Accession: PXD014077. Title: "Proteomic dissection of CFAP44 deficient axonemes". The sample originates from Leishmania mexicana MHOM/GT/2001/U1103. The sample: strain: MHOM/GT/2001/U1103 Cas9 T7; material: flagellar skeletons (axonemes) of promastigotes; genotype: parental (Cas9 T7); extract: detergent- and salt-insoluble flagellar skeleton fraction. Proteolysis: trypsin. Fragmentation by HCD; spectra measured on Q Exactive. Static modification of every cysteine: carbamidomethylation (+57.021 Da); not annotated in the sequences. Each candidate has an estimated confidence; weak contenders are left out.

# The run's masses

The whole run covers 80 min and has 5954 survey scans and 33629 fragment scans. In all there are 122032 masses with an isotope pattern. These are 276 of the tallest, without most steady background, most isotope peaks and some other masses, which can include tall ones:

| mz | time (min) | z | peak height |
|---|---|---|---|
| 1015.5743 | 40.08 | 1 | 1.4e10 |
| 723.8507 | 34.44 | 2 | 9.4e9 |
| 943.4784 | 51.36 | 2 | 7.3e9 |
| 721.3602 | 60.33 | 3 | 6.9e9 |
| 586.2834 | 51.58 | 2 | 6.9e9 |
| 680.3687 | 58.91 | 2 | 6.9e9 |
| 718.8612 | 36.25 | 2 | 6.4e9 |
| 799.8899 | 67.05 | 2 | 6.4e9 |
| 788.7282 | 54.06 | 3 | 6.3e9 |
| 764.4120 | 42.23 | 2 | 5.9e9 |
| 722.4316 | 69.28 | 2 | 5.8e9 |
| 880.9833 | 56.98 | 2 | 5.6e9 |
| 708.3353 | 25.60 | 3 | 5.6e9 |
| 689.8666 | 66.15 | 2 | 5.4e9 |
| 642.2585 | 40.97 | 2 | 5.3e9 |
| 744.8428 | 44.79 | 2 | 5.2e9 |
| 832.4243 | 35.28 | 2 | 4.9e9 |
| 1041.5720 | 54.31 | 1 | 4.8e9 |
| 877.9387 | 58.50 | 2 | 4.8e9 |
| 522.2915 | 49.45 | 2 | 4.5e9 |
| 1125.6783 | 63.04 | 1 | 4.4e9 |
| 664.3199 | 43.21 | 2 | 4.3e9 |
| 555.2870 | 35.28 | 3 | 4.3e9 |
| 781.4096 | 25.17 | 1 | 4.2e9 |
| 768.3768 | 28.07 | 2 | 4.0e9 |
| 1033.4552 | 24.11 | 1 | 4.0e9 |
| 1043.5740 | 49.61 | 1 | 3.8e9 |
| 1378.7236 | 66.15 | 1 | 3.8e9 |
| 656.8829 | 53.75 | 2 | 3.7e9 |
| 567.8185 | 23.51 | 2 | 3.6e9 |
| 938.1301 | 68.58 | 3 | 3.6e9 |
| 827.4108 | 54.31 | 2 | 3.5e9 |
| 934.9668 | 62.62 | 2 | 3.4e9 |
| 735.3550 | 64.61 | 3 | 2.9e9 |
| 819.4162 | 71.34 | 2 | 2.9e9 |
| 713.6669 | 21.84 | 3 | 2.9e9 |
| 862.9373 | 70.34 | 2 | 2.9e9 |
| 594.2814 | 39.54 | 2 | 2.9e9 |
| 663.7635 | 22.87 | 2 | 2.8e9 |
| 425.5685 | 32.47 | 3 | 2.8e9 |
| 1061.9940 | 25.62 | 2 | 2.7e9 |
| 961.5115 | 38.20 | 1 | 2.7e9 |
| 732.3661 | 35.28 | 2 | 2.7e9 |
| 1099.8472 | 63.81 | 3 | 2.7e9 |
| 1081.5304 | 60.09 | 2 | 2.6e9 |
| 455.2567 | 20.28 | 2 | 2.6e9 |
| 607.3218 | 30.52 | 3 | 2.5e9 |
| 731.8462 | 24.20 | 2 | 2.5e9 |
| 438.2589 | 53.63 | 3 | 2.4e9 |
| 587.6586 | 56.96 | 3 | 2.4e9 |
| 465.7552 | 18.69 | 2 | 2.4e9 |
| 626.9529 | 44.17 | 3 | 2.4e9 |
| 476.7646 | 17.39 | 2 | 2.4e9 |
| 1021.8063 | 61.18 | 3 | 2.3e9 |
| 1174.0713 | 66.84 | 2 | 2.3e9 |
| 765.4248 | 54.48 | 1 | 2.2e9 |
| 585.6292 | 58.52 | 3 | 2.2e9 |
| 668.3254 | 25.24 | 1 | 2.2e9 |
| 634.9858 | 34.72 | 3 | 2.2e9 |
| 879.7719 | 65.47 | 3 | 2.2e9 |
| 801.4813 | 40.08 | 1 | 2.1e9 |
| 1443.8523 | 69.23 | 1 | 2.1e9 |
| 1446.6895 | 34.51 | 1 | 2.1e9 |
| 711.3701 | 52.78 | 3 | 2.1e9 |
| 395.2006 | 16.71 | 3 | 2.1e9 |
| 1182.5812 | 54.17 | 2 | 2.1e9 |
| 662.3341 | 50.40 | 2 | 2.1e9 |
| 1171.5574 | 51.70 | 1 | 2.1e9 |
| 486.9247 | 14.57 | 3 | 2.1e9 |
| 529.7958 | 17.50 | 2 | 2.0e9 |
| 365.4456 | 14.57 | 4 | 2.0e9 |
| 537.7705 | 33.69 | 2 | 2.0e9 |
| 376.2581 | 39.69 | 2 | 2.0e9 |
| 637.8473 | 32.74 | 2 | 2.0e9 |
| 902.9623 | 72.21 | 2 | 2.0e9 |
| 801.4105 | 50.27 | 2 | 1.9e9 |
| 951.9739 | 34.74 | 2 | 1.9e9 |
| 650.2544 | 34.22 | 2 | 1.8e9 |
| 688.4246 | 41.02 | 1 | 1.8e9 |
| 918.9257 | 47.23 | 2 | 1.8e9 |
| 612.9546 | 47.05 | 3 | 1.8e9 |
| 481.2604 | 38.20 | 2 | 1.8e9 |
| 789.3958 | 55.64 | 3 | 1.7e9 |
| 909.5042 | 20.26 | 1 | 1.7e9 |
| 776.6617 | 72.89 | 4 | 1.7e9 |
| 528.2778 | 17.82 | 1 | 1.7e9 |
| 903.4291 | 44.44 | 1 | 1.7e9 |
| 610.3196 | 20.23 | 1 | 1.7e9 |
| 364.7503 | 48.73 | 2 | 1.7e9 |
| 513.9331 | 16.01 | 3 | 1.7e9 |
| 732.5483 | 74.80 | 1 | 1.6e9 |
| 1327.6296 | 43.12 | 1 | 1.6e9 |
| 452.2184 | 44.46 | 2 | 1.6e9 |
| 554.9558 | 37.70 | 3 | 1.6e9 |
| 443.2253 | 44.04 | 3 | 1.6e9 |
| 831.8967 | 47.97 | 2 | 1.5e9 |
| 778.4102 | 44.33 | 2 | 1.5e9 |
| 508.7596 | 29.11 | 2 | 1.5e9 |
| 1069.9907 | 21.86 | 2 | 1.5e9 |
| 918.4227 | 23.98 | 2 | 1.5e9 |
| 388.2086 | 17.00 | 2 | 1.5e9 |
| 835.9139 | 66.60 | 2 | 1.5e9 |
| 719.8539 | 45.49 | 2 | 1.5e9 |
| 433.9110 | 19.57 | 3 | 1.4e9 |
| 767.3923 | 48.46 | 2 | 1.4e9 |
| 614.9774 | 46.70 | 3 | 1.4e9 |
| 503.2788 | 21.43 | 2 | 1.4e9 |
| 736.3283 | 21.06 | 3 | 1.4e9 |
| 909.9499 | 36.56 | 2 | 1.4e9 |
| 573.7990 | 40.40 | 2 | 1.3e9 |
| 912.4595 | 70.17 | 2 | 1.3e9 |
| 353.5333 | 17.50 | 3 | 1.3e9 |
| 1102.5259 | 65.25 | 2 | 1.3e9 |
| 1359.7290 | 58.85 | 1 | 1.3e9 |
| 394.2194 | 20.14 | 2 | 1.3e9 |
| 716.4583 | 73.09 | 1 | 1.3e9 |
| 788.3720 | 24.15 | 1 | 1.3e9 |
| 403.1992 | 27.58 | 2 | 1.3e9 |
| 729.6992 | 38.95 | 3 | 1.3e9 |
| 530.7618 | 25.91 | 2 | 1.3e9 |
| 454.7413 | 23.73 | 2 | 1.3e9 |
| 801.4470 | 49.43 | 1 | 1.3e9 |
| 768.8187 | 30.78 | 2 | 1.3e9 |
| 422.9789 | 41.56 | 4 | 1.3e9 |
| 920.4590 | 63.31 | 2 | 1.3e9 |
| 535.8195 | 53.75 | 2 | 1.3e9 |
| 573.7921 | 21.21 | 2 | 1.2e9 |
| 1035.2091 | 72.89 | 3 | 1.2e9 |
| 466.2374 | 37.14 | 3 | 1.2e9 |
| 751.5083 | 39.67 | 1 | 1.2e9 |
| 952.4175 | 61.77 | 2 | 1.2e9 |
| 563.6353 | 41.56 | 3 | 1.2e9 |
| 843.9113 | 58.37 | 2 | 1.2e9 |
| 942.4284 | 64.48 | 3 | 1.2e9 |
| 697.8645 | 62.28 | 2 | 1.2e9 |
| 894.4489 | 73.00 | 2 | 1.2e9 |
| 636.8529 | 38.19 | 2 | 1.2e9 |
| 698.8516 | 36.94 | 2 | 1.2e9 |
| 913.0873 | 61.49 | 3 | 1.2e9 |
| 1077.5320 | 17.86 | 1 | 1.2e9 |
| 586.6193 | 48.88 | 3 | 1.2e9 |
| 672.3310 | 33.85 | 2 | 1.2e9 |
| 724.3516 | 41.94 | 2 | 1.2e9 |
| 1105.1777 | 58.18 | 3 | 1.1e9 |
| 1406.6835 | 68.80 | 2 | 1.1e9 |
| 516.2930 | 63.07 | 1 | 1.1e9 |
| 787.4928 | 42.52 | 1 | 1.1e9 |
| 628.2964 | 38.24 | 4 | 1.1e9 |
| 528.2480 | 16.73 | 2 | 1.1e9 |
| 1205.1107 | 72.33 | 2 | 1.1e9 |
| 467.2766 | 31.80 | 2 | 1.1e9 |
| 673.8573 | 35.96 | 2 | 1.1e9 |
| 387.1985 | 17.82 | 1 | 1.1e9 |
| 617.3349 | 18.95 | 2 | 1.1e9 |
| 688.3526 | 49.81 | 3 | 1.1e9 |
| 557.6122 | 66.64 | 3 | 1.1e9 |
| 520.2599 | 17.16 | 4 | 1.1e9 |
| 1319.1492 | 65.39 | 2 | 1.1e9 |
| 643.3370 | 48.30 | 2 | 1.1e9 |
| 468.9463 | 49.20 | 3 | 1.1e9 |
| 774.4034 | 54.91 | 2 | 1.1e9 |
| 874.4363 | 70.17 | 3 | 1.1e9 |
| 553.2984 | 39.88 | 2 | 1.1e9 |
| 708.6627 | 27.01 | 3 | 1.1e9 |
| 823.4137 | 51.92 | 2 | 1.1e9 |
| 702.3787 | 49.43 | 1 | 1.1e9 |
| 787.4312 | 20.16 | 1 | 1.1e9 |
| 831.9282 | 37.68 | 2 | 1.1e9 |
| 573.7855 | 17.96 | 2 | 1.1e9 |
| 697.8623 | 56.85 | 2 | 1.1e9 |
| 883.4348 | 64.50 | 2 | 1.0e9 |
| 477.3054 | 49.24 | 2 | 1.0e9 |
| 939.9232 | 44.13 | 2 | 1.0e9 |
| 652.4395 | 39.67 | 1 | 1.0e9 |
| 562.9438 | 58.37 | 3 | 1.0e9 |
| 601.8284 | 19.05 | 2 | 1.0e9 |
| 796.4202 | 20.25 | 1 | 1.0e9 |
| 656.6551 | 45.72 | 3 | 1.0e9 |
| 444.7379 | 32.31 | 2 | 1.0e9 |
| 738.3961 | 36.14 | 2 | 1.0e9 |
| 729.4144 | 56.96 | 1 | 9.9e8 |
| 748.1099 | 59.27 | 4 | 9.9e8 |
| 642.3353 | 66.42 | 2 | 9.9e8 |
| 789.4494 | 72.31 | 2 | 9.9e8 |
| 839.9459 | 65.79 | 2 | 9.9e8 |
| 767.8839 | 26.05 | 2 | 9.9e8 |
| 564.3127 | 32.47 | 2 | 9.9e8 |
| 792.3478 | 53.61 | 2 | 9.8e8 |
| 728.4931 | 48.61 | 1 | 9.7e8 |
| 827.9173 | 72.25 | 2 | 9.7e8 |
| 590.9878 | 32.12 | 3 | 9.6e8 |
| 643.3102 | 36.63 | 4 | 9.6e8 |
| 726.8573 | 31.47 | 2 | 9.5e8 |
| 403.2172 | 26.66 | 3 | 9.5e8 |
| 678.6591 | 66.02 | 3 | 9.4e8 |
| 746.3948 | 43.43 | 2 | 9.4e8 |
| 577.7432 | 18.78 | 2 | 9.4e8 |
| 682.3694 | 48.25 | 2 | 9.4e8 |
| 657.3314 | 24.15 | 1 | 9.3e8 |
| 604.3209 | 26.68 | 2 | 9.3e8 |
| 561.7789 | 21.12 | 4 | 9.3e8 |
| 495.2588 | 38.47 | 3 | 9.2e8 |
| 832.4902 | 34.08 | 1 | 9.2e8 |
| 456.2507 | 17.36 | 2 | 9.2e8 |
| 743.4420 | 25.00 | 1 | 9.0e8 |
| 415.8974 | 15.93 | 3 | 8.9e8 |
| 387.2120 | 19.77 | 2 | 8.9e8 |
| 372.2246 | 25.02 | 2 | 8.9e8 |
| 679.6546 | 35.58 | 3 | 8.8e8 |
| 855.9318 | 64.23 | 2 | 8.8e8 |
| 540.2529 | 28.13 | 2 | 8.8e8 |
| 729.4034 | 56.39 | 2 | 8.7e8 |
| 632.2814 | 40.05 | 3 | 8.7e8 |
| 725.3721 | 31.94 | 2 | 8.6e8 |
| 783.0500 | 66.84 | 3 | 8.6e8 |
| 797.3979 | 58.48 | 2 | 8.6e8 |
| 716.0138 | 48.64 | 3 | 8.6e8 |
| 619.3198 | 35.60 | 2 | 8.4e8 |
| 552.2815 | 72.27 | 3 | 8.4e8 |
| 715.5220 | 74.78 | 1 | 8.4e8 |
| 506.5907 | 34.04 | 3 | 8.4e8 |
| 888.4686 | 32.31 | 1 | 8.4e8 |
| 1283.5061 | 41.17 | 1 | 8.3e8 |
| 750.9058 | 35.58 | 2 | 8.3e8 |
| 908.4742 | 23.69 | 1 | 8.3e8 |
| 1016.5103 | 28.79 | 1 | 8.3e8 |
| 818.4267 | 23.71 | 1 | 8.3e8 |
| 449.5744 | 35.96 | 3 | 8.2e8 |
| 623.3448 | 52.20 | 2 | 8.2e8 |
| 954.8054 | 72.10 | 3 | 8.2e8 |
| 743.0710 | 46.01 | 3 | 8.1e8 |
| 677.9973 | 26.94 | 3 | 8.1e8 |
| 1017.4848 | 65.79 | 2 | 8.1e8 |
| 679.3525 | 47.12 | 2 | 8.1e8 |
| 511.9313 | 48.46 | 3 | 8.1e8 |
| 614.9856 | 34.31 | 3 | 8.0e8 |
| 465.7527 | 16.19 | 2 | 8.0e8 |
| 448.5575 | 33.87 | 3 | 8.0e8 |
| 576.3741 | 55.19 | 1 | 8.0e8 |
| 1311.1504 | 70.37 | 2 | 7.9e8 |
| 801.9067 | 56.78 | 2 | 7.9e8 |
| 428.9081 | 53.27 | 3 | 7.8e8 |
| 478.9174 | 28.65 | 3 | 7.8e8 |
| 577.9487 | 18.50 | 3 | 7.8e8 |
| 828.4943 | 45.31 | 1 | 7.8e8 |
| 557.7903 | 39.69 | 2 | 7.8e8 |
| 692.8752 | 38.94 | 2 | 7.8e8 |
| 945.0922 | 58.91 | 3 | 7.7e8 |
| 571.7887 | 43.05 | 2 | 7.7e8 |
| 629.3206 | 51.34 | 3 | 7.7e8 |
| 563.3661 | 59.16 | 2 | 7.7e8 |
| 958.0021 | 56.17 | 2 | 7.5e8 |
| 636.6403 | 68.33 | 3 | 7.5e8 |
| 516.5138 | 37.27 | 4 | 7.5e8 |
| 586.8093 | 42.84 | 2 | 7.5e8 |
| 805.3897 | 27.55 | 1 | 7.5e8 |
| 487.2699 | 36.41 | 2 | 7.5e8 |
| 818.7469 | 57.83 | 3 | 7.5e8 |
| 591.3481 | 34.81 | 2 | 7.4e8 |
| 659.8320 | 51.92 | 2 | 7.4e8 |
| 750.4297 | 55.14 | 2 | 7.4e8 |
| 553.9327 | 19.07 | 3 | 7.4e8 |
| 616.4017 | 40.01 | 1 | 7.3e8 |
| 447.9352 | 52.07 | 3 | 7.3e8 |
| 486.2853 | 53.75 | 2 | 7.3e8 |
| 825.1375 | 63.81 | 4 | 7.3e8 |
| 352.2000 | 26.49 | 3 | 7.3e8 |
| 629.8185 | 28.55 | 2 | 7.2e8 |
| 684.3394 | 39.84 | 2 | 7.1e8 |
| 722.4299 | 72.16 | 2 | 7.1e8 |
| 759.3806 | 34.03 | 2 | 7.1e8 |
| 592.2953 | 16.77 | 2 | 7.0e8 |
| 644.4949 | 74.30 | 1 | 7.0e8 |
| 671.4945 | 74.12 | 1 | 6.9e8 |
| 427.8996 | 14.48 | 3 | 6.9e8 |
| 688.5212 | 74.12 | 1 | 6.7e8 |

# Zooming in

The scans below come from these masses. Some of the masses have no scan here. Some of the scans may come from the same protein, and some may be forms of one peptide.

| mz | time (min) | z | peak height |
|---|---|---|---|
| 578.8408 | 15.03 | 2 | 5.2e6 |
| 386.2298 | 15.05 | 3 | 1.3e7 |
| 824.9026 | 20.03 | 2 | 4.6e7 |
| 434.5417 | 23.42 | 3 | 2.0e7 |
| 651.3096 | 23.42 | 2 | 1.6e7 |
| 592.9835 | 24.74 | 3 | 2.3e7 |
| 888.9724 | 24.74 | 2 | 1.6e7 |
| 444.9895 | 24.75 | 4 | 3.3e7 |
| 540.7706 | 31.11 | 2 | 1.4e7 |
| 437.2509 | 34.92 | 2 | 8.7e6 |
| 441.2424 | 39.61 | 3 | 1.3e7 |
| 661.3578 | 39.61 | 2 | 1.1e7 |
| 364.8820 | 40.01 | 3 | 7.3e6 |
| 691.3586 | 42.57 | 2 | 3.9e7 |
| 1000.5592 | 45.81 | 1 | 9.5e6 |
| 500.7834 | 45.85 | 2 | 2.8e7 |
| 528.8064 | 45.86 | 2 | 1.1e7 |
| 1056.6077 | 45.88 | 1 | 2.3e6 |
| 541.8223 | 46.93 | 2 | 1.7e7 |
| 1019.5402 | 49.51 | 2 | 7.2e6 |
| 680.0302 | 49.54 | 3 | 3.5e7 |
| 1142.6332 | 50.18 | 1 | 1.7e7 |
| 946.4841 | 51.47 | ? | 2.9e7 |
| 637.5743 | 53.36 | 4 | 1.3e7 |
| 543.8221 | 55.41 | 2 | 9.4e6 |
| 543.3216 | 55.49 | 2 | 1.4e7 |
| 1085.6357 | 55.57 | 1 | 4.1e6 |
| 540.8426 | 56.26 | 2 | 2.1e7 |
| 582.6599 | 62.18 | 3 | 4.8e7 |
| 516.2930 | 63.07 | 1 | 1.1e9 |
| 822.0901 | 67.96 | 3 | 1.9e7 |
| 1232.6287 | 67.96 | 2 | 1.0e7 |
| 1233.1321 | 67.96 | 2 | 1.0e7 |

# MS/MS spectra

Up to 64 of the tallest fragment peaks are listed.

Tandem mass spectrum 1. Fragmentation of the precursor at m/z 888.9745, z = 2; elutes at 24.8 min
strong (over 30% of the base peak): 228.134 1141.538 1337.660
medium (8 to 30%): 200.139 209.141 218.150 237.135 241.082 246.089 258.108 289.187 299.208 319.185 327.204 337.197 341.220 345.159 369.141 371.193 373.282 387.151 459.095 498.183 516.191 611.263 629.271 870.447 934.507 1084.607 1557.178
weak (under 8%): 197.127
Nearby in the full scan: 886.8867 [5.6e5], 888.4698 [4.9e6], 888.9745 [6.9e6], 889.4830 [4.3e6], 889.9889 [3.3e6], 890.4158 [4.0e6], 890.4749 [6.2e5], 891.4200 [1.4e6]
Leading candidate: VAGVLPVASSSTHHASTR (60%)
Peak labels:
y11	1141.538
y13 +PV	1337.660
b3 +VAG	228.134
b4 +V	327.204
a3	200.139
a4	299.208
int(AGVL)	341.220

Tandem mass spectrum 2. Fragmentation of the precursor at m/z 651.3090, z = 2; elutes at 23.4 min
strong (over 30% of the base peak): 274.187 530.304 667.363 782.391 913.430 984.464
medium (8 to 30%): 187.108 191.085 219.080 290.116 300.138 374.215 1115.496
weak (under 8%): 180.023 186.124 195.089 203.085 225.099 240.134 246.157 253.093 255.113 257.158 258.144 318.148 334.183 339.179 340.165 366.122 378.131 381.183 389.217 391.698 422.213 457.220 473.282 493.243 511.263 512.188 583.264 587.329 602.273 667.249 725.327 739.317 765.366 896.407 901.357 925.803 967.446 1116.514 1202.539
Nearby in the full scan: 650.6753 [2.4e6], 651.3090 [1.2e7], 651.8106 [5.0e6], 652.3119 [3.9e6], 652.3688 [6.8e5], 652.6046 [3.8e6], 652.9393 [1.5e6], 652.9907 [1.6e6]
Leading candidate: VSMAMDHGVQAR (99%)
Peak labels:
y2 +AR	246.157
y3 +Q	374.215
y4 +V	473.282
y5 +G	530.304
y6 +H	667.363
y6++	334.183
y7 +D	782.391
y7++	391.698
y8 +M	913.430
y8++	457.220
y9 +A	984.464
y10 +M	1115.496
y11 +S	1202.539
b2 +VS	187.108
b3 +M	318.148
y7-NH3	765.366
y8-NH3	896.407
y9-NH3	967.446
b3-H2O	300.138
int(SM-CO)	191.085
int(HG)	195.089
int(MA)	203.085
int(SM)	219.080
int(DH-CO)	225.099
int(DH)	253.093
int(SMA)	290.116
int(HGVQ)	422.213

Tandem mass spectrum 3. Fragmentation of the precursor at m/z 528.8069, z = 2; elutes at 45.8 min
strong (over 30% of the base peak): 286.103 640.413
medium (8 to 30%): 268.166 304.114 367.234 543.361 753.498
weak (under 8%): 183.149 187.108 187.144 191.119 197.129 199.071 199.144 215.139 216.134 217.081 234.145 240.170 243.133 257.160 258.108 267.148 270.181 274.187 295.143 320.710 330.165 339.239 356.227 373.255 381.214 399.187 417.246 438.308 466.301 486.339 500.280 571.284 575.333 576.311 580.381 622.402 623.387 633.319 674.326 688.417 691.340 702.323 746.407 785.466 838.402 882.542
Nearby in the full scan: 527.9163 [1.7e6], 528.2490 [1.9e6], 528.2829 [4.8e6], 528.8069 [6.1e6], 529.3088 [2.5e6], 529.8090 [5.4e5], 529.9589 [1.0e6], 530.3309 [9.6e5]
Leading candidate: SSELPGIVVR (99%)
Peak labels:
y2 +VR	274.187
y3 +V	373.255
y4 +I	486.339
y5 +G	543.361
y6 +P	640.413
y6++	320.710
y7 +L	753.498
y8 +E	882.542
b3 +SSE	304.114
y2-NH3	257.160
y3-NH3	356.227
y6-NH3	623.387
b3-H2O	286.103
b4-H2O	399.187
int(SE-H2O)	199.071
int(VV)	199.144
int(EL-CO)	215.139
int(SE)	217.081
int(EL)	243.133
int(LPG)	268.166
int(GIV)	270.181
int(SEL)	330.165
int(PGIV)	367.234
int(PGIVV)	466.301

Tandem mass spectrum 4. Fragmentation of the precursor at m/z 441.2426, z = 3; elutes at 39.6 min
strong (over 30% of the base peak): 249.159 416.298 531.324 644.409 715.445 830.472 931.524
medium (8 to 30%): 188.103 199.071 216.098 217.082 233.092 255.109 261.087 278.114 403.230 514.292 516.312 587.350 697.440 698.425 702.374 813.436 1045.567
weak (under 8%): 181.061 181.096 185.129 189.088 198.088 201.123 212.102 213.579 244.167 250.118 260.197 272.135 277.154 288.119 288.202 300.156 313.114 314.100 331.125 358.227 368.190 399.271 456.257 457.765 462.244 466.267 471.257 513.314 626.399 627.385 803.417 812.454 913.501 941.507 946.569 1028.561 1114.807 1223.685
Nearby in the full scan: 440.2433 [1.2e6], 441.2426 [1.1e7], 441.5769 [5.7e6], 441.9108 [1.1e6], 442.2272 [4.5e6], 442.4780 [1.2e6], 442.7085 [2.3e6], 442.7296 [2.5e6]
Leading candidate: LYNTDALDRLK (99%)
Peak labels:
y2 +LK	260.197
y3 +R	416.298
y4 +D	531.324
y5 +L	644.409
y6 +A	715.445
y6++	358.227
y7 +D	830.472
y8 +T	931.524
y8++	466.267
y9 +N	1045.567
b2 +LY	277.154
y3-NH3	399.271
y4-H2O	513.314
y4-NH3	514.292
y5-H2O	626.399
y5-NH3	627.385
y6-H2O	697.440
y6-NH3	698.425
y7-H2O	812.454
y8-H2O	913.501
a2	249.159
int(AL)	185.129
int(NT-CO)	188.103
int(TD-CO)	189.088
int(NT-H2O)	198.088
int(TD-H2O)	199.071
int(NT)	216.098
int(TD)	217.082
int(YN-CO)	250.118
int(DR)	272.135
int(YN)	278.114
int(TDA)	288.119
int(DAL)	300.156
int(NTD-H2O)	313.114
int(NTD)	331.125
int(ALDR)	456.257

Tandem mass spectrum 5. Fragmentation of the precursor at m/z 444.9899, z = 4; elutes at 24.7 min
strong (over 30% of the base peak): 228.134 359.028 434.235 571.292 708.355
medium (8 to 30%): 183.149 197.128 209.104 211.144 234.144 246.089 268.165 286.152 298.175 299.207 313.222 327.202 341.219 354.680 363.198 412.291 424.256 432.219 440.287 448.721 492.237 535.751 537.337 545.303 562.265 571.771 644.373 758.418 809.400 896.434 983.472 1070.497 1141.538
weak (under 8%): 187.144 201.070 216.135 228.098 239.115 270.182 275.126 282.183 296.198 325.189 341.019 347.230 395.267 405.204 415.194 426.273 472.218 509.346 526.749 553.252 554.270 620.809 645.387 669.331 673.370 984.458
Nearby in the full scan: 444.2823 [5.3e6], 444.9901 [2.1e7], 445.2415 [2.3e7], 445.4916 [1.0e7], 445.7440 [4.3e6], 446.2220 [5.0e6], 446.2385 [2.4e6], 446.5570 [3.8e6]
Leading candidate: VAGVLPVASSSTHHASTR (99%)
Peak labels:
y3 +STR	363.198
y4 +A	434.235
y5 +H	571.292
y5++	286.152
y6 +H	708.355
y6++	354.680
y7 +T	809.400
y7++	405.204
y8 +S	896.434
y8++	448.721
y9 +S	983.472
y9++	492.237
y10 +S	1070.497
y10++	535.751
y11 +A	1141.538
y12++ +V	620.809
y13++ +P	669.331
b3 +VAG	228.134
b4 +V	327.202
b5 +L	440.287
b6 +P	537.337
y5-NH3	554.270
y10-H2O++	526.749
y11-H2O++	562.265
a4	299.207
a5	412.291
a6	509.346
int(LP-CO)	183.149
int(PV)	197.128
int(HA)	209.104
int(LP)	211.144
int(TH)	239.115
int(PVA)	268.165
int(GVL)	270.182
int(HH)	275.126
int(AGVL)	341.219

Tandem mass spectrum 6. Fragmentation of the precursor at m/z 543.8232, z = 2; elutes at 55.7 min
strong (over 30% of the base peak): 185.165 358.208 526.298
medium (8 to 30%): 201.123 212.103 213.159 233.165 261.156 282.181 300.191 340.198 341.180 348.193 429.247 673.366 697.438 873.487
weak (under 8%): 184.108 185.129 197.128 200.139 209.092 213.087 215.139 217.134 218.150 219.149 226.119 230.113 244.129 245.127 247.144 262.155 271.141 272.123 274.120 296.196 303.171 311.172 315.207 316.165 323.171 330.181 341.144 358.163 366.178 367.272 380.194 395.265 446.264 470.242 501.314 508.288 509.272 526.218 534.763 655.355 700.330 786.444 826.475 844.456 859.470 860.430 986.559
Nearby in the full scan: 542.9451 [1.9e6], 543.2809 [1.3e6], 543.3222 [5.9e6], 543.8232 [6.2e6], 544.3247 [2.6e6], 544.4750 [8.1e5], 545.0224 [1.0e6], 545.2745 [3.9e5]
Leading candidate: VLSLFPAPNK selected as M+1 (99%)
Peak labels:
y2 +NK	261.156
y3 +P	358.208
y4 +A	429.247
y5 +P	526.298
y6 +F	673.366
y7 +L	786.444
y8 +S	873.487
y9 +L	986.559
b2 +VL	213.159
b3 +S	300.191
y2-NH3	244.129
y3-H2O	340.198
y3-NH3	341.180
y5-NH3	509.272
b3-H2O	282.181
b4-H2O	395.265
a2	185.165
int(PN-CO)	184.108
int(LS)	201.123
int(PN)	212.103
int(FP-CO)	217.134
int(FP)	245.127
int(FPA)	316.165
int(SLF-H2O)	330.181
int(SLF)	348.193
int(PAPN)	380.194

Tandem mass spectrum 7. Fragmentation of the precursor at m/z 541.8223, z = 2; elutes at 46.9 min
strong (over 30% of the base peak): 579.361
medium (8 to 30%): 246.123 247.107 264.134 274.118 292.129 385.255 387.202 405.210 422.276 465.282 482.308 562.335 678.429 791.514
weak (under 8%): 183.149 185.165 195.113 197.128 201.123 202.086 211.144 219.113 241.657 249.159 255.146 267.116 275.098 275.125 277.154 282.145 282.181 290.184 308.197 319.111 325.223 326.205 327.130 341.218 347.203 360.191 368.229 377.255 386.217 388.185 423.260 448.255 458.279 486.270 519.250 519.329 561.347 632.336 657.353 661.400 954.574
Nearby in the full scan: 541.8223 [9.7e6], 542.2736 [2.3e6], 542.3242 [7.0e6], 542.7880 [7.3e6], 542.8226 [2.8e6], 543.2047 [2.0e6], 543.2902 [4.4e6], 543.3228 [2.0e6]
Leading candidate: QYIVPPPIR (99%)
Peak labels:
y3 +PIR	385.255
y4 +P	482.308
y4++	241.657
y5 +P	579.361
y5++	290.184
y6 +V	678.429
y7 +I	791.514
y8 +Y	954.574
b2 +QY	292.129
b3 +I	405.210
y3-NH3	368.229
y4-NH3	465.282
y5-NH3	562.335
y6-NH3	661.400
b2-H2O	274.118
b3-H2O	387.202
b3-NH3	388.185
b4-H2O	486.270
a2	264.134
int(PI-CO)	183.149
int(PP)	195.113
int(VP)	197.128
int(PI)	211.144
int(YI-CO)	249.159
int(YI)	277.154
int(PPI)	308.197

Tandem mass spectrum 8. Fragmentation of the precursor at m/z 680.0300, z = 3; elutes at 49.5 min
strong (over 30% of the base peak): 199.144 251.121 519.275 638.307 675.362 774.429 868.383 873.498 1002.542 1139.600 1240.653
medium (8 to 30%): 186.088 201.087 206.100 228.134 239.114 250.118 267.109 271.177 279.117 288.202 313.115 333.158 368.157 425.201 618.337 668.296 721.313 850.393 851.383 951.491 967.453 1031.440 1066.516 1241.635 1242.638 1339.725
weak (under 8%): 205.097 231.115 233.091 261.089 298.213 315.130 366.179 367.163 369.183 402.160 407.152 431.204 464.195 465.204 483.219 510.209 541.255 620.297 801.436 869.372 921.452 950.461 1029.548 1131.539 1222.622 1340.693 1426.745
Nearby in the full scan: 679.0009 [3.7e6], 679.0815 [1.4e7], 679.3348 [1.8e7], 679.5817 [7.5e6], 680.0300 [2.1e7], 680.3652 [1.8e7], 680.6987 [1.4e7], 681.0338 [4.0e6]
Leading candidate: VVVAENSVTHEVVGVACLR (99%)
Peak labels:
y2 +LR	288.202
y4 +AC	519.275
y5 +V	618.337
y6 +G	675.362
y7 +V	774.429
y8 +V	873.498
y9 +E	1002.542
y10 +H	1139.600
y11 +T	1240.653
y12 +V	1339.725
y13 +S	1426.745
b2 +VV	199.144
b3 +V	298.213
y2-NH3	271.177
y3-NH3	431.204
int(AE)	201.087
int(GVA)	228.134
int(TH)	239.114
int(HE)	267.109
int(AEN)	315.130
int(HEV)	366.179
int(THE)	368.157
int(AENS)	402.160

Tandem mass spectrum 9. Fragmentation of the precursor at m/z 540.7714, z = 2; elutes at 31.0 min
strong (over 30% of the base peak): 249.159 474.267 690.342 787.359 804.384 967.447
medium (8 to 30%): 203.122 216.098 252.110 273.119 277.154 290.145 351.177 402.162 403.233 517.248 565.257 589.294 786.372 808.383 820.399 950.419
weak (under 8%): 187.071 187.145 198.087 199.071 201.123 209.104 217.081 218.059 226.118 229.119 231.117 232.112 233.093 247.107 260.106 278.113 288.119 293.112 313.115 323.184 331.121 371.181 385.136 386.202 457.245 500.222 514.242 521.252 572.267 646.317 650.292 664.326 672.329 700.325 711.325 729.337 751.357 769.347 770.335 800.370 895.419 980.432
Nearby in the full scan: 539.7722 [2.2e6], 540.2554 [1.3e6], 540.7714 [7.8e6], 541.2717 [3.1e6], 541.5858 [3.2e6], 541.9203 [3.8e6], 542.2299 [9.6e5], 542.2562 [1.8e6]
Relative to scan 4, the neutral mass is about 241.18 Da lighter. Shared peaks include that scan's b2. Moved by the same mass: scan 4's y4 to 290.145 (y2 here), y5 to 403.233 (y3 here), y6 to 474.267 (y4 here), y7 to 589.294 (y5 here), y8 to 690.342 (y6 here).
Leading candidate: LYNTDALDR (99%)
Peak labels:
y2 +DR	290.145
y3 +L	403.233
y4 +A	474.267
y5 +D	589.294
y6 +T	690.342
y7 +N	804.384
y8 +Y	967.447
b2 +LY	277.154
y2-NH3	273.119
y3-NH3	386.202
y4-NH3	457.245
y5-NH3	572.267
y6-H2O	672.329
y7-H2O	786.372
y7-NH3	787.359
y8-NH3	950.419
a2	249.159
int(DA)	187.071
int(NT-H2O)	198.087
int(TD-H2O)	199.071
int(LD-CO)	201.123
int(NT)	216.098
int(TD)	217.081
int(LD)	229.119
int(YN)	278.113
int(TDA)	288.119
int(NTDA)	402.162

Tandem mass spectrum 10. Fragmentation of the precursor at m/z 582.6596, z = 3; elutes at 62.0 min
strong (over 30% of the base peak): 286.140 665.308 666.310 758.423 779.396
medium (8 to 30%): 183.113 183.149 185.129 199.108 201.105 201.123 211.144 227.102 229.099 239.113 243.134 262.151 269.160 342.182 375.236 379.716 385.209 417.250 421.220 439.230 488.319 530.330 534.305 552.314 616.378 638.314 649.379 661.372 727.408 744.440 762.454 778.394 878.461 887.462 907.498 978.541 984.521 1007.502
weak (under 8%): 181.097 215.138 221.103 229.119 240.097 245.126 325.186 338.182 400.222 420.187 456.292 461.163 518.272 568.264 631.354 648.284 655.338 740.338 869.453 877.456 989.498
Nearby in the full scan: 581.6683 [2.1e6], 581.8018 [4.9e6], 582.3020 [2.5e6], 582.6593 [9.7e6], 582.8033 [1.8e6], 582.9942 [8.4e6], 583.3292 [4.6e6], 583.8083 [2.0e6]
Leading candidate: LSHTLPLPEPMILER (99%)
Peak labels:
y3 +LER	417.250
y4 +I	530.330
y5 +M	661.372
y6 +P	758.423
y6++	379.716
y7 +E	887.462
y8 +P	984.521
b2 +LS	201.123
b3 +H	338.182
b4 +T	439.230
b5 +L	552.314
b6++ +P	325.186
b7 +L	762.454
y3-NH3	400.222
y7-H2O	869.453
b2-H2O	183.113
b4-H2O	421.220
b5-H2O	534.305
b6-H2O	631.354
b7-H2O	744.440
int(PMI)	342.182
Likely interfering peptide: GVEVLPMFDR [z=2] - b3 286.140, b4 385.209, y5 665.308, y6 778.394, y7 877.456

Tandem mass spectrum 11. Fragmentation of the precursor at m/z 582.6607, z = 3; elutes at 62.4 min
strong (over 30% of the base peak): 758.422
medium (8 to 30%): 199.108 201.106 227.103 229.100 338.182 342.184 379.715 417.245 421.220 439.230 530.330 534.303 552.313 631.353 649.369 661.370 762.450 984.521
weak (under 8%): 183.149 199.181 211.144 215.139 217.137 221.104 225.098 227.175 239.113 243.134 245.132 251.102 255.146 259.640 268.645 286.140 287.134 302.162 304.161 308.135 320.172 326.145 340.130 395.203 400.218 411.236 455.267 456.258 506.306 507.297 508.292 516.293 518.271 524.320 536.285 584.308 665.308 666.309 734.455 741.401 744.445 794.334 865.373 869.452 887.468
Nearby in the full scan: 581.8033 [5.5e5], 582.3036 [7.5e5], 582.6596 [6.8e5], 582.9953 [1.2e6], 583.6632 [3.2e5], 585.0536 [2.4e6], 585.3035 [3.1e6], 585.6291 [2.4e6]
Same precursor as scan 10 and at about the same time. Recurring here: that scan's b7, y3, y4, y5, y6, y6++, y7 and y8.
Leading candidate: LSHTLPLPEPMILER (99%)
Peak labels:
y2 +ER	304.161
y3 +L	417.245
y4 +I	530.330
y5 +M	661.370
y6 +P	758.422
y6++	379.715
y7 +E	887.468
y8 +P	984.521
b3 +LSH	338.182
b4 +T	439.230
b5 +L	552.313
b6 +P	649.369
b7 +L	762.450
y2-NH3	287.134
y3-NH3	400.218
y6-NH3	741.401
y7-H2O	869.452
b3-H2O	320.172
b4-H2O	421.220
b5-H2O	534.303
b6-H2O	631.353
b7-H2O	744.445
a4	411.236
a5	524.320
a7	734.455
int(LP-CO)	183.149
int(PE-CO)	199.108
int(IL-CO)	199.181
int(PM-CO)	201.106
int(LP)	211.144
int(TL)	215.139
int(MI-CO)	217.137
int(HT-H2O)	221.104
int(SH)	225.098
int(PE)	227.103
int(IL)	227.175
int(PM)	229.100
int(HT)	239.113
int(LE)	243.134
int(MI)	245.132
int(SHT-H2O)	308.135
int(SHT)	326.145
int(PMI)	342.184
int(PMIL)	455.267
int(PMILE)	584.308

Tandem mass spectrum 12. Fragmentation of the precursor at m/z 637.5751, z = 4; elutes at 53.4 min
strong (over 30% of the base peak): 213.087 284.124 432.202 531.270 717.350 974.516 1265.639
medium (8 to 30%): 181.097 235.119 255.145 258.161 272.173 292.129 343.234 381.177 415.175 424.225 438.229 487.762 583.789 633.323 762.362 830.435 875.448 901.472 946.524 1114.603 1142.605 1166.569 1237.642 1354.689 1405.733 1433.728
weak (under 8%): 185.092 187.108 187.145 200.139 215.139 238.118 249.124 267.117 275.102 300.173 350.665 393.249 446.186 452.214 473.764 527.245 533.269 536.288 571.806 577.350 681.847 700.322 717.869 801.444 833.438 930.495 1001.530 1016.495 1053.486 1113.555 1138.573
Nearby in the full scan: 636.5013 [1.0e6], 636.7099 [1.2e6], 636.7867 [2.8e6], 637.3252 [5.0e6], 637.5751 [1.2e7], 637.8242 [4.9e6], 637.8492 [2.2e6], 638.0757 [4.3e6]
Leading candidate: YQPHNARGELVPAPDALWVCPR selected as M+1 (99%)
Peak labels:
y2 +PR	272.173
y3 +C	432.202
y4 +V	531.270
y5 +W	717.350
y6 +L	830.435
y7 +A	901.472
y8 +D	1016.495
y9 +P	1113.555
b2 +YQ	292.129
b9	1053.486
b9++	527.245
b10 +L	1166.569
b10++	583.789
b11 +V	1265.639
b11++	633.323
b12++ +P	681.847
b13 +A	1433.728
y2-NH3	255.145
y3-NH3	415.175
y5-NH3	700.322
y5-NH3++	350.665
b2-NH3	275.102
a10	1138.573
a11	1237.642
a13	1405.733
int(PD-CO)	185.092
int(PD)	213.087
int(PH)	235.119
int(APD)	284.124
int(LW)	300.173
int(PAPD)	381.177
int(WVC)	446.186
int(PAPDA)	452.214

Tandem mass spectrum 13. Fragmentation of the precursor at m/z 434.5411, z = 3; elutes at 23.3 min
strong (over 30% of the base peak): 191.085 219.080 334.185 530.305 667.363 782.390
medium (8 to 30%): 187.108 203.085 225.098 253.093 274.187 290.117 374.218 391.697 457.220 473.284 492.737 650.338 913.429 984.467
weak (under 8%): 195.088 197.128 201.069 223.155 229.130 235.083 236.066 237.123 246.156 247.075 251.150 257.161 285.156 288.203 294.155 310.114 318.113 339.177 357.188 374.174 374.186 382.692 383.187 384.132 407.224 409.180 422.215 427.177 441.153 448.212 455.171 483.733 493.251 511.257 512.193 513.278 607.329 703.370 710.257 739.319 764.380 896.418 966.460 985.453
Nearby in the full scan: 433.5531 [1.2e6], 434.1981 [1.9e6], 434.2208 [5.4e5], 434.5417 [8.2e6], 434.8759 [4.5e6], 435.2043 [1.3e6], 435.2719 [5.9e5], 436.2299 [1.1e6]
The same neutral mass as scan 2, in a different charge state and at about the same time. Recurring here: that scan's y5, y6, y6++, y7, y7++, y8, y8++ and y9.
Leading candidate: VSMAMDHGVQAR (99%)
Peak labels:
y2 +AR	246.156
y3 +Q	374.218
y4 +V	473.284
y5 +G	530.305
y6 +H	667.363
y6++	334.185
y7 +D	782.390
y7++	391.697
y8 +M	913.429
y8++	457.220
y9 +A	984.467
y9++	492.737
b2 +VS	187.108
y2-NH3	229.130
y3-NH3	357.188
y5-NH3	513.278
y6-NH3	650.338
y7-H2O	764.380
y7-H2O++	382.692
y7-NH3++	383.187
y8-H2O++	448.212
y9-H2O	966.460
y9-H2O++	483.733
int(SM-CO)	191.085
int(HG)	195.088
int(SM-H2O)	201.069
int(MA)	203.085
int(SM)	219.080
int(DH-CO)	225.098
int(MD)	247.075
int(DH)	253.093
int(GVQ)	285.156
int(SMA)	290.117
int(HGV)	294.155
int(DHG)	310.114
int(AMD)	318.113
int(MDH)	384.132
int(HGVQ)	422.215
int(MDHG)	441.153
int(AMDH)	455.171

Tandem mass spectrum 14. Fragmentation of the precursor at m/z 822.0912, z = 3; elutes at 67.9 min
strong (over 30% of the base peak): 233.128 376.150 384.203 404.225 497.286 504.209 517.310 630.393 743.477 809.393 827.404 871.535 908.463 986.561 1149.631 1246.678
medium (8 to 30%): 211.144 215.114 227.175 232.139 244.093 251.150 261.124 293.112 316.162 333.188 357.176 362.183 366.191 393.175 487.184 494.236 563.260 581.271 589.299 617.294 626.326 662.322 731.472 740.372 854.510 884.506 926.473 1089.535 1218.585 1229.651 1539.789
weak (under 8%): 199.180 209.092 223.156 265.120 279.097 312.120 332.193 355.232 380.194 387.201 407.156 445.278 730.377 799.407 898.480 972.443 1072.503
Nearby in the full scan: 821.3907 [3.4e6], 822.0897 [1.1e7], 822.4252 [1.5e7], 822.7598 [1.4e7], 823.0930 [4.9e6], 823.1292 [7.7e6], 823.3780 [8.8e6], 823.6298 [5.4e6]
Leading candidate: FVHLENSVYEPYDQLLLATGR (99%)
Peak labels:
y2 +GR	232.139
y3 +T	333.188
y4 +A	404.225
y5 +L	517.310
y6 +L	630.393
y7 +L	743.477
y8 +Q	871.535
y9 +D	986.561
y10 +Y	1149.631
y11 +P	1246.678
b3 +FVH	384.203
b4 +L	497.286
b5 +E	626.326
b6 +N	740.372
b7 +S	827.404
b8 +V	926.473
b9 +Y	1089.535
b10 +E	1218.585
y2-NH3	215.114
y3-NH3	316.162
y4-NH3	387.201
y8-NH3	854.510
y11-NH3	1229.651
b3-H2O	366.191
b7-H2O	809.393
b8-H2O	908.463
b9-NH3	1072.503
a7	799.407
a8	898.480
int(LL-CO)	199.180
int(HL-CO)	223.156
int(LL)	227.175
int(PY-CO)	233.128
int(EN)	244.093
int(HL)	251.150
int(PY)	261.124
int(YE-CO)	265.120
int(YD)	279.097
int(YE)	293.112
int(QLL)	355.232
int(LEN)	357.176
int(HLE-H2O)	362.183
int(PYD)	376.150
int(HLE)	380.194
int(YDQ)	407.156
int(HLEN)	494.236
int(PYDQ)	504.209
int(PYDQL)	617.294
int(PYDQLL)	730.377

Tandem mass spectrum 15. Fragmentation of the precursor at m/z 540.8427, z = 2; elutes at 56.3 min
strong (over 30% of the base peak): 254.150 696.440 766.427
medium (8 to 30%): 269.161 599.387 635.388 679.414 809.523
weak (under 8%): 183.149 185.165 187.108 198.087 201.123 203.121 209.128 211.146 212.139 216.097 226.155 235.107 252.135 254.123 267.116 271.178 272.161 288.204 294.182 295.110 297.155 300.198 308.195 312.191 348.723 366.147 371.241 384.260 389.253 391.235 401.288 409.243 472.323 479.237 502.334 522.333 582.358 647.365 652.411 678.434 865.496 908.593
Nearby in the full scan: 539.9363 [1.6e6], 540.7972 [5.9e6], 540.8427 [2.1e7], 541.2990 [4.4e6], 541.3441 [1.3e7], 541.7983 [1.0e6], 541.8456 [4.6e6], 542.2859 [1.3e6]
Leading candidate: ATVLPPLTIR (99%)
Peak labels:
y2 +IR	288.204
y3 +T	389.253
y4 +L	502.334
y5 +P	599.387
y5++	300.198
y6 +P	696.440
y6++	348.723
y7 +L	809.523
y8 +V	908.593
b3 +ATV	272.161
y2-NH3	271.178
y3-H2O	371.241
y5-NH3	582.358
y6-H2O	678.434
y6-NH3	679.414
b3-H2O	254.150
int(LP-CO)	183.149
int(TV)	201.123
int(LP)	211.146
int(PLT-H2O)	294.182
int(LPP)	308.195
int(PLT)	312.191
int(PPLT)	409.243

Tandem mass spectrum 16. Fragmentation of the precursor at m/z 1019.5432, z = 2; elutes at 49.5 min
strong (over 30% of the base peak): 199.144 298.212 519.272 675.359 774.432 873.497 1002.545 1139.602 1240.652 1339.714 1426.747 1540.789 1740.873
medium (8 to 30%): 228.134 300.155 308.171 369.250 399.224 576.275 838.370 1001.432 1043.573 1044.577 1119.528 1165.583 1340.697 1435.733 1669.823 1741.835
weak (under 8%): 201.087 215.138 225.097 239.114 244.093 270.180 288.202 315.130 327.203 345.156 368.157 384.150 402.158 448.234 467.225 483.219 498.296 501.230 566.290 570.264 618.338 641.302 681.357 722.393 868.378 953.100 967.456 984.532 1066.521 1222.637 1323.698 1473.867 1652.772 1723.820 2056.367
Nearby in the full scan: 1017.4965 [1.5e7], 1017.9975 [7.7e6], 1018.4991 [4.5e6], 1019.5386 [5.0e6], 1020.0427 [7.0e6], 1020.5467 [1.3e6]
Same neutral mass as scan 8, in a different charge state and at about the same time. Shared peaks include scan 8's y6, y7, y8, y9, y10, y11, y12 and y13.
Leading candidate: VVVAENSVTHEVVGVACLR (99%)
Peak labels:
y2 +LR	288.202
y3 +C	448.234
y4 +A	519.272
y5 +V	618.338
y6 +G	675.359
y7 +V	774.432
y8 +V	873.497
y9 +E	1002.545
y10 +H	1139.602
y11 +T	1240.652
y12 +V	1339.714
y13 +S	1426.747
y14 +N	1540.789
y15 +E	1669.823
y16 +A	1740.873
b2 +VV	199.144
b3 +V	298.212
b4 +A	369.250
b5 +E	498.296
b11	1165.583
y9-H2O	984.532
y11-H2O	1222.637
b7-H2O	681.357
int(AE)	201.087
int(GVA)	228.134
int(TH)	239.114
int(EN)	244.093
int(VVA)	270.180
int(VAE)	300.155
int(AEN)	315.130
int(VGVA)	327.203
int(THE)	368.157
int(VVAE)	399.224
int(VTHE)	467.225

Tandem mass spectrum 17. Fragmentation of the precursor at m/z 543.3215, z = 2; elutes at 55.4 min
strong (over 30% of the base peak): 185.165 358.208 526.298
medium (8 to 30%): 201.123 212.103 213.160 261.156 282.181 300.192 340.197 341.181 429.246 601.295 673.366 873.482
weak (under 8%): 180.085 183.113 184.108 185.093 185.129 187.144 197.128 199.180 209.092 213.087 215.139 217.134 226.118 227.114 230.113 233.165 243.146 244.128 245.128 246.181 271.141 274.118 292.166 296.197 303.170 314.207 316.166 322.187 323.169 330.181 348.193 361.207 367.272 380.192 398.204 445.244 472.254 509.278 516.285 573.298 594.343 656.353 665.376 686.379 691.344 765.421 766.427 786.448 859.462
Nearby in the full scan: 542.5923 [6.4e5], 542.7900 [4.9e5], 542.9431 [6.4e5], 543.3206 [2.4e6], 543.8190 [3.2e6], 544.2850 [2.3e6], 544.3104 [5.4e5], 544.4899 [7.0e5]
Leading candidate: VLSLFPAPNK (99%)
Peak labels:
y2 +NK	261.156
y3 +P	358.208
y4 +A	429.246
y5 +P	526.298
y6 +F	673.366
y7 +L	786.448
y8 +S	873.482
b2 +VL	213.160
b3 +S	300.192
y2-H2O	243.146
y2-NH3	244.128
y3-H2O	340.197
y3-NH3	341.181
b3-H2O	282.181
a2	185.165
int(LS-H2O)	183.113
int(PN-CO)	184.108
int(LS)	201.123
int(PN)	212.103
int(FP-CO)	217.134
int(FP)	245.128
int(LSL-H2O)	296.197
int(LSL)	314.207
int(FPA)	316.166
int(SLF-H2O)	330.181
int(SLF)	348.193
int(PAPN)	380.192
int(SLFP)	445.244

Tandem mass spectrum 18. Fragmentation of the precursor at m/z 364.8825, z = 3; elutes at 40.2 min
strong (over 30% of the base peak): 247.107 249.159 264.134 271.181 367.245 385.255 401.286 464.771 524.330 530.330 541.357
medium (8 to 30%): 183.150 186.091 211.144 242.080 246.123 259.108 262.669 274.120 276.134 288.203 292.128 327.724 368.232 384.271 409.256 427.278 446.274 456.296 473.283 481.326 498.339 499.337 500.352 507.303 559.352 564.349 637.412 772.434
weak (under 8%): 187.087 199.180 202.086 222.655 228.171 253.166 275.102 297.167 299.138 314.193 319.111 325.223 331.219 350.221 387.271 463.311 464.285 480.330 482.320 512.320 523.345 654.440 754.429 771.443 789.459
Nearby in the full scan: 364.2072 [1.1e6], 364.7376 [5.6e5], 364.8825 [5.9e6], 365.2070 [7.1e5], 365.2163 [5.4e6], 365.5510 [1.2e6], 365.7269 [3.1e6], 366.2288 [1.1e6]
Leading candidate: FQYIPLRR (99%)
Peak labels:
y2 +RR	331.219
y3++ +L	222.655
y4 +P	541.357
y4++	271.181
y5 +I	654.440
y5++	327.724
y6++ +Y	409.256
y7++ +Q	473.283
b2 +FQ	276.134
y2-NH3	314.193
y3-NH3	427.278
y4-H2O	523.345
y4-NH3	524.330
y4-NH3++	262.669
y5-NH3	637.412
y7-NH3++	464.771
b2-NH3	259.108
int(IP-CO)	183.150
int(IP)	211.144
int(QY-CO)	264.134
int(QY)	292.128
int(PLR)	367.245
int(IPLR)	480.330

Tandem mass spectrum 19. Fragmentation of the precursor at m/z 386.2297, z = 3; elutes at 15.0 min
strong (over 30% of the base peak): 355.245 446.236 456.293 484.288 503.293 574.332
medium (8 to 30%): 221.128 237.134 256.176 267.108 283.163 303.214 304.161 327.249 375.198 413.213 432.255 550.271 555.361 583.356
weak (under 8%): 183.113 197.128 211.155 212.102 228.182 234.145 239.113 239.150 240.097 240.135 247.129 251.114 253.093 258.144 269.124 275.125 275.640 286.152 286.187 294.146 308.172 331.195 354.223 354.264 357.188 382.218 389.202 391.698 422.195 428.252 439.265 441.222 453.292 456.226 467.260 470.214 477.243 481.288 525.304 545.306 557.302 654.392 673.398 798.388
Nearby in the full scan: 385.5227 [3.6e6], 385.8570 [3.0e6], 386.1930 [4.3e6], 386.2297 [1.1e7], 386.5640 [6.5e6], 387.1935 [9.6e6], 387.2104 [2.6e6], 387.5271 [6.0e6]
Leading candidate: RVVEVAAERK (90%)
Peak labels:
y2 +RK	303.214
y3 +E	432.255
y4 +A	503.293
y5 +A	574.332
y6 +V	673.398
b2 +RV	256.176
b3 +V	355.245
b4 +E	484.288
b5 +V	583.356
b6 +A	654.392
y2-NH3	286.187
y5-NH3	557.302
b2-NH3	239.150
b4-NH3	467.260
a2	228.182
a3	327.249
a4	456.293
a5	555.361
int(ER)	286.152
int(AER)	357.188

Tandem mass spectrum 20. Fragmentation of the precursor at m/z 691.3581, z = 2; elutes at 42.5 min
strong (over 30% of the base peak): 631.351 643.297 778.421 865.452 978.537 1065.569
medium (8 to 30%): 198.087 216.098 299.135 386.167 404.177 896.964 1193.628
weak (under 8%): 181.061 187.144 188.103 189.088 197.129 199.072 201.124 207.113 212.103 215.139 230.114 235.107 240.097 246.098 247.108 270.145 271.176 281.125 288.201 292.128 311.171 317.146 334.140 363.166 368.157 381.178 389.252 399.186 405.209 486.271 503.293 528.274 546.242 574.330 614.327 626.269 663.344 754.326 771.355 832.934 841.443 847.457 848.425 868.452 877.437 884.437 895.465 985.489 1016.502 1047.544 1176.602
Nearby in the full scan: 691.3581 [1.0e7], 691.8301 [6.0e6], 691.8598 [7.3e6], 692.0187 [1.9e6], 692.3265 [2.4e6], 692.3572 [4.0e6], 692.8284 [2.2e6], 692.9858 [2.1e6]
Leading candidate: STQSLSFGANTIR (99%)
Peak labels:
y2 +IR	288.201
y3 +T	389.252
y4 +N	503.293
y5 +A	574.330
y6 +G	631.351
y7 +F	778.421
y8 +S	865.452
y9 +L	978.537
y10 +S	1065.569
y11 +Q	1193.628
b2 +ST	189.088
b3 +Q	317.146
b4 +S	404.177
y2-NH3	271.176
y4-NH3	486.271
y6-NH3	614.327
y8-NH3	848.425
y11-NH3	1176.602
b3-H2O	299.135
b4-H2O	386.167
int(TI-CO)	187.144
int(QS-CO)	188.103
int(TI-H2O)	197.129
int(QS-H2O)	198.087
int(SL)	201.124
int(SF-CO)	207.113
int(TQ-H2O)	212.103
int(TI)	215.139
int(QS)	216.098
int(TQ)	230.114
int(SF)	235.107
int(SFG)	292.128
int(SFGA)	363.166

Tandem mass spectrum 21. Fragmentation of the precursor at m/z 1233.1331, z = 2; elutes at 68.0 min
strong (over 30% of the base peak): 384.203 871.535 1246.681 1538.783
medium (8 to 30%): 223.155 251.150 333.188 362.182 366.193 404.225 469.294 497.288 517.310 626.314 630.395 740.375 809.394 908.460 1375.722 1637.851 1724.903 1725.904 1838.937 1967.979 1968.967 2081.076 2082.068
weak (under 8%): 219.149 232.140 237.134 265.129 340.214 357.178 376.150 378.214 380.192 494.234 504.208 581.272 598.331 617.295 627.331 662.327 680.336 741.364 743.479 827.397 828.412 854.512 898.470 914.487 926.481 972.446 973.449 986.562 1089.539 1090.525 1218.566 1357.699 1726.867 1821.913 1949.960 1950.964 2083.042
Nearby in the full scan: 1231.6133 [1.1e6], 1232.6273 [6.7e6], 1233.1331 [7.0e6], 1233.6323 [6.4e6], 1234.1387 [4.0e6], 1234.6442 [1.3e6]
Leading candidate: FVHLENSVYEPYDQLLLATGR selected as M+1 (99%)
Peak labels:
y2 +GR	232.140
y3 +T	333.188
y4 +A	404.225
y5 +L	517.310
y6 +L	630.395
y7 +L	743.479
y8 +Q	871.535
y9 +D	986.562
y11 +PY	1246.681
y12 +E	1375.722
y13 +Y	1538.783
y14 +V	1637.851
y15 +S	1724.903
y16 +N	1838.937
y17 +E	1967.979
y18 +L	2081.076
b3 +FVH	384.203
b4 +L	497.288
b6 +EN	740.375
b7 +S	827.397
b8 +V	926.481
b9 +Y	1089.539
b10 +E	1218.566
y8-NH3	854.512
y12-H2O	1357.699
y16-NH3	1821.913
y17-H2O	1949.960
y17-NH3	1950.964
b3-H2O	366.193
b7-H2O	809.394
b8-H2O	908.460
a2	219.149
a4	469.294
int(HL-CO)	223.155
int(VH)	237.134
int(HL)	251.150
int(LEN)	357.178
int(HLE-H2O)	362.182
int(PYD)	376.150
int(HLE)	380.192
int(HLEN)	494.234
int(PYDQ)	504.208
int(PYDQL)	617.295
y15 isotope	1725.904
y17 isotope	1968.967
y18 isotope	2082.068

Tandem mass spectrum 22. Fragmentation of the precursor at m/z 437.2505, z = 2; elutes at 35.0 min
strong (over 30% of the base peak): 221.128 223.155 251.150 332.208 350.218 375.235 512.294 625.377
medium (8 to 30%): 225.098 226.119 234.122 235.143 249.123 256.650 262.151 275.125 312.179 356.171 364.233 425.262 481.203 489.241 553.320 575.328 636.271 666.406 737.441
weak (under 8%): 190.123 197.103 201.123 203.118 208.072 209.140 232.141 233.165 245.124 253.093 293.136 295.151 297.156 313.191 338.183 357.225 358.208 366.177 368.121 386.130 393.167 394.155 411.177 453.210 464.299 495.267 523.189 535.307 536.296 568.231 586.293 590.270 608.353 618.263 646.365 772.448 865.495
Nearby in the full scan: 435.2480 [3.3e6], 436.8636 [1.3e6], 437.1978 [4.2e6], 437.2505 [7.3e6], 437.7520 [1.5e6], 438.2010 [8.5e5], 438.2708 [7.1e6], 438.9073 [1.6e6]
Leading candidate: TFLHLSR (99%)
Peak labels:
y2 +SR	262.151
y3 +L	375.235
y4 +H	512.294
y4++	256.650
y5 +L	625.377
y5++	313.191
y6 +F	772.448
b2 +TF	249.123
y2-NH3	245.124
y3-H2O	357.225
y3-NH3	358.208
y4-NH3	495.267
y5-NH3	608.353
a2	221.128
int(HLS)	338.183
int(LHL)	364.233
Likely interfering peptide: HLVPQALQLHR [z=3] - b2 251.150, y2 312.179, b3 350.218, y3 425.262, y4 553.320, b5 575.328, b6 646.365, y5 666.406, y6 737.441, y7 865.495

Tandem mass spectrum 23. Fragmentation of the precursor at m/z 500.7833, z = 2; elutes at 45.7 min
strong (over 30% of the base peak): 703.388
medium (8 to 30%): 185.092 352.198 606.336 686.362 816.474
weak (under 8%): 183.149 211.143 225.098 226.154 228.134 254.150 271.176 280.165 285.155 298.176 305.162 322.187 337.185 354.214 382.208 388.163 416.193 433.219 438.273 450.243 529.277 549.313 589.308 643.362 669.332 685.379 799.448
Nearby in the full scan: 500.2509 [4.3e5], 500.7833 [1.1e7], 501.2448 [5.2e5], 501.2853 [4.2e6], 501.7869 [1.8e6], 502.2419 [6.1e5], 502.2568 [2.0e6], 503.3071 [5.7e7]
Leading candidate: SPLPGVQFR (99%)
Peak labels:
y2 +FR	322.187
y3 +Q	450.243
y4 +V	549.313
y5 +G	606.336
y6 +P	703.388
y6++	352.198
y7 +L	816.474
b2 +SP	185.092
b3 +L	298.176
y2-NH3	305.162
y3-NH3	433.219
y5-NH3	589.308
y6-NH3	686.362
y7-NH3	799.448
b3-H2O	280.165
int(PL-CO)	183.149
int(PL)	211.143
int(VQ)	228.134
int(PGV)	254.150
int(GVQ)	285.155
int(PGVQ)	382.208
int(PGVQF)	529.277

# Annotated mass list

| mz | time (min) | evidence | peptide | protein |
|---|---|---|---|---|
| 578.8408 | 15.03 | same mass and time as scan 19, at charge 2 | RVVEVAAERK | Cilia- and flagella-associated protein 61 N-terminal domain-containing protein (E9AY44) |
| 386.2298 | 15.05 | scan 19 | RVVEVAAERK | Cilia- and flagella-associated protein 61 N-terminal domain-containing protein (E9AY44) |
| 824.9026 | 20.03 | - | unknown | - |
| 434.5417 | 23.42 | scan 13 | VSMAMDHGVQAR | Cilia- and flagella-associated protein 61 N-terminal domain-containing protein (E9AY44) |
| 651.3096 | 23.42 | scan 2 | VSMAMDHGVQAR | Cilia- and flagella-associated protein 61 N-terminal domain-containing protein (E9AY44) |
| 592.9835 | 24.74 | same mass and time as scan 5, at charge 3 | VAGVLPVASSSTHHASTR | Cilia- and flagella-associated protein 61 N-terminal domain-containing protein (E9AY44) |
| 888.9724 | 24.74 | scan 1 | VAGVLPVASSSTHHASTR (uncertain) | Cilia- and flagella-associated protein 61 N-terminal domain-containing protein (E9AY44), if the peptide is right |
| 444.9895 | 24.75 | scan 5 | VAGVLPVASSSTHHASTR | Cilia- and flagella-associated protein 61 N-terminal domain-containing protein (E9AY44) |
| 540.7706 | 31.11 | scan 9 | LYNTDALDR | Cilia- and flagella-associated protein 61 N-terminal domain-containing protein (E9AY44) |
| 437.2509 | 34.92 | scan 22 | TFLHLSR | Cilia- and flagella-associated protein 61 N-terminal domain-containing protein (E9AY44) |
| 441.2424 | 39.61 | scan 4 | LYNTDALDRLK | Cilia- and flagella-associated protein 61 N-terminal domain-containing protein (E9AY44) |
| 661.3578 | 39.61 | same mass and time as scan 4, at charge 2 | LYNTDALDRLK | Cilia- and flagella-associated protein 61 N-terminal domain-containing protein (E9AY44) |
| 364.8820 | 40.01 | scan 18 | FQYIPLRR | Cilia- and flagella-associated protein 61 N-terminal domain-containing protein (E9AY44) |
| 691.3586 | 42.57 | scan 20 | STQSLSFGANTIR | Cilia- and flagella-associated protein 61 N-terminal domain-containing protein (E9AY44) |
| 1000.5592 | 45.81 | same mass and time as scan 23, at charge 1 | SPLPGVQFR | Cilia- and flagella-associated protein 61 N-terminal domain-containing protein (E9AY44) |
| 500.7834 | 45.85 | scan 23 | SPLPGVQFR | Cilia- and flagella-associated protein 61 N-terminal domain-containing protein (E9AY44) |
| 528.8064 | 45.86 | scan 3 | SSELPGIVVR | Cilia- and flagella-associated protein 61 N-terminal domain-containing protein (E9AY44) |
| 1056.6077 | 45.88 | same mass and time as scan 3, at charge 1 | SSELPGIVVR | Cilia- and flagella-associated protein 61 N-terminal domain-containing protein (E9AY44) |
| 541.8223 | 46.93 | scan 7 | QYIVPPPIR | Cilia- and flagella-associated protein 61 N-terminal domain-containing protein (E9AY44) |
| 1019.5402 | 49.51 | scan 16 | VVVAENSVTHEVVGVACLR | Cilia- and flagella-associated protein 61 N-terminal domain-containing protein (E9AY44) |
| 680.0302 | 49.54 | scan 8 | VVVAENSVTHEVVGVACLR | Cilia- and flagella-associated protein 61 N-terminal domain-containing protein (E9AY44) |
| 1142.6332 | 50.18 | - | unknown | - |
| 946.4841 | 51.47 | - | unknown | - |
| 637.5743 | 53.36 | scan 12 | YQPHNARGELVPAPDALWVCPR selected as M+1 | Cilia- and flagella-associated protein 61 N-terminal domain-containing protein (E9AY44) |
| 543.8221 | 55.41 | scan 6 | VLSLFPAPNK selected as M+1 | Cilia- and flagella-associated protein 61 N-terminal domain-containing protein (E9AY44) |
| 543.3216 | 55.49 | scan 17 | VLSLFPAPNK | Cilia- and flagella-associated protein 61 N-terminal domain-containing protein (E9AY44) |
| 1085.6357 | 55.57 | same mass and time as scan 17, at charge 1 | VLSLFPAPNK | Cilia- and flagella-associated protein 61 N-terminal domain-containing protein (E9AY44) |
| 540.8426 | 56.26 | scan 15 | ATVLPPLTIR | Cilia- and flagella-associated protein 61 N-terminal domain-containing protein (E9AY44) |
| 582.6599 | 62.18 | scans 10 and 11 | LSHTLPLPEPMILER | Cilia- and flagella-associated protein 61 N-terminal domain-containing protein (E9AY44) |
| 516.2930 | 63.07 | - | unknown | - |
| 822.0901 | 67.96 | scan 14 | FVHLENSVYEPYDQLLLATGR | Cilia- and flagella-associated protein 61 N-terminal domain-containing protein (E9AY44) |
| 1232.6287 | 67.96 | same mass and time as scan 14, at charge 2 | FVHLENSVYEPYDQLLLATGR | Cilia- and flagella-associated protein 61 N-terminal domain-containing protein (E9AY44) |
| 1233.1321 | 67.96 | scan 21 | FVHLENSVYEPYDQLLLATGR selected as M+1 | Cilia- and flagella-associated protein 61 N-terminal domain-containing protein (E9AY44) |

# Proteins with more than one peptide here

- Scans 2, 3, 4, 5, 6, 7, 8, 9, 10, 11, 12, 13, 14, 15, 16, 17, 18, 19, 20, 21, 22 and 23: 17 peptides of Cilia- and flagella-associated protein 61 N-terminal domain-containing protein (LMXM_26_0650, E9AY44). These scans cover residues 5-13, 222-256, 300-318, 331-341, 398-454, 470-479, 633-642, 695-704, 843-855 and 870-899 of its 1457 residues. Scan 1 may belong here too.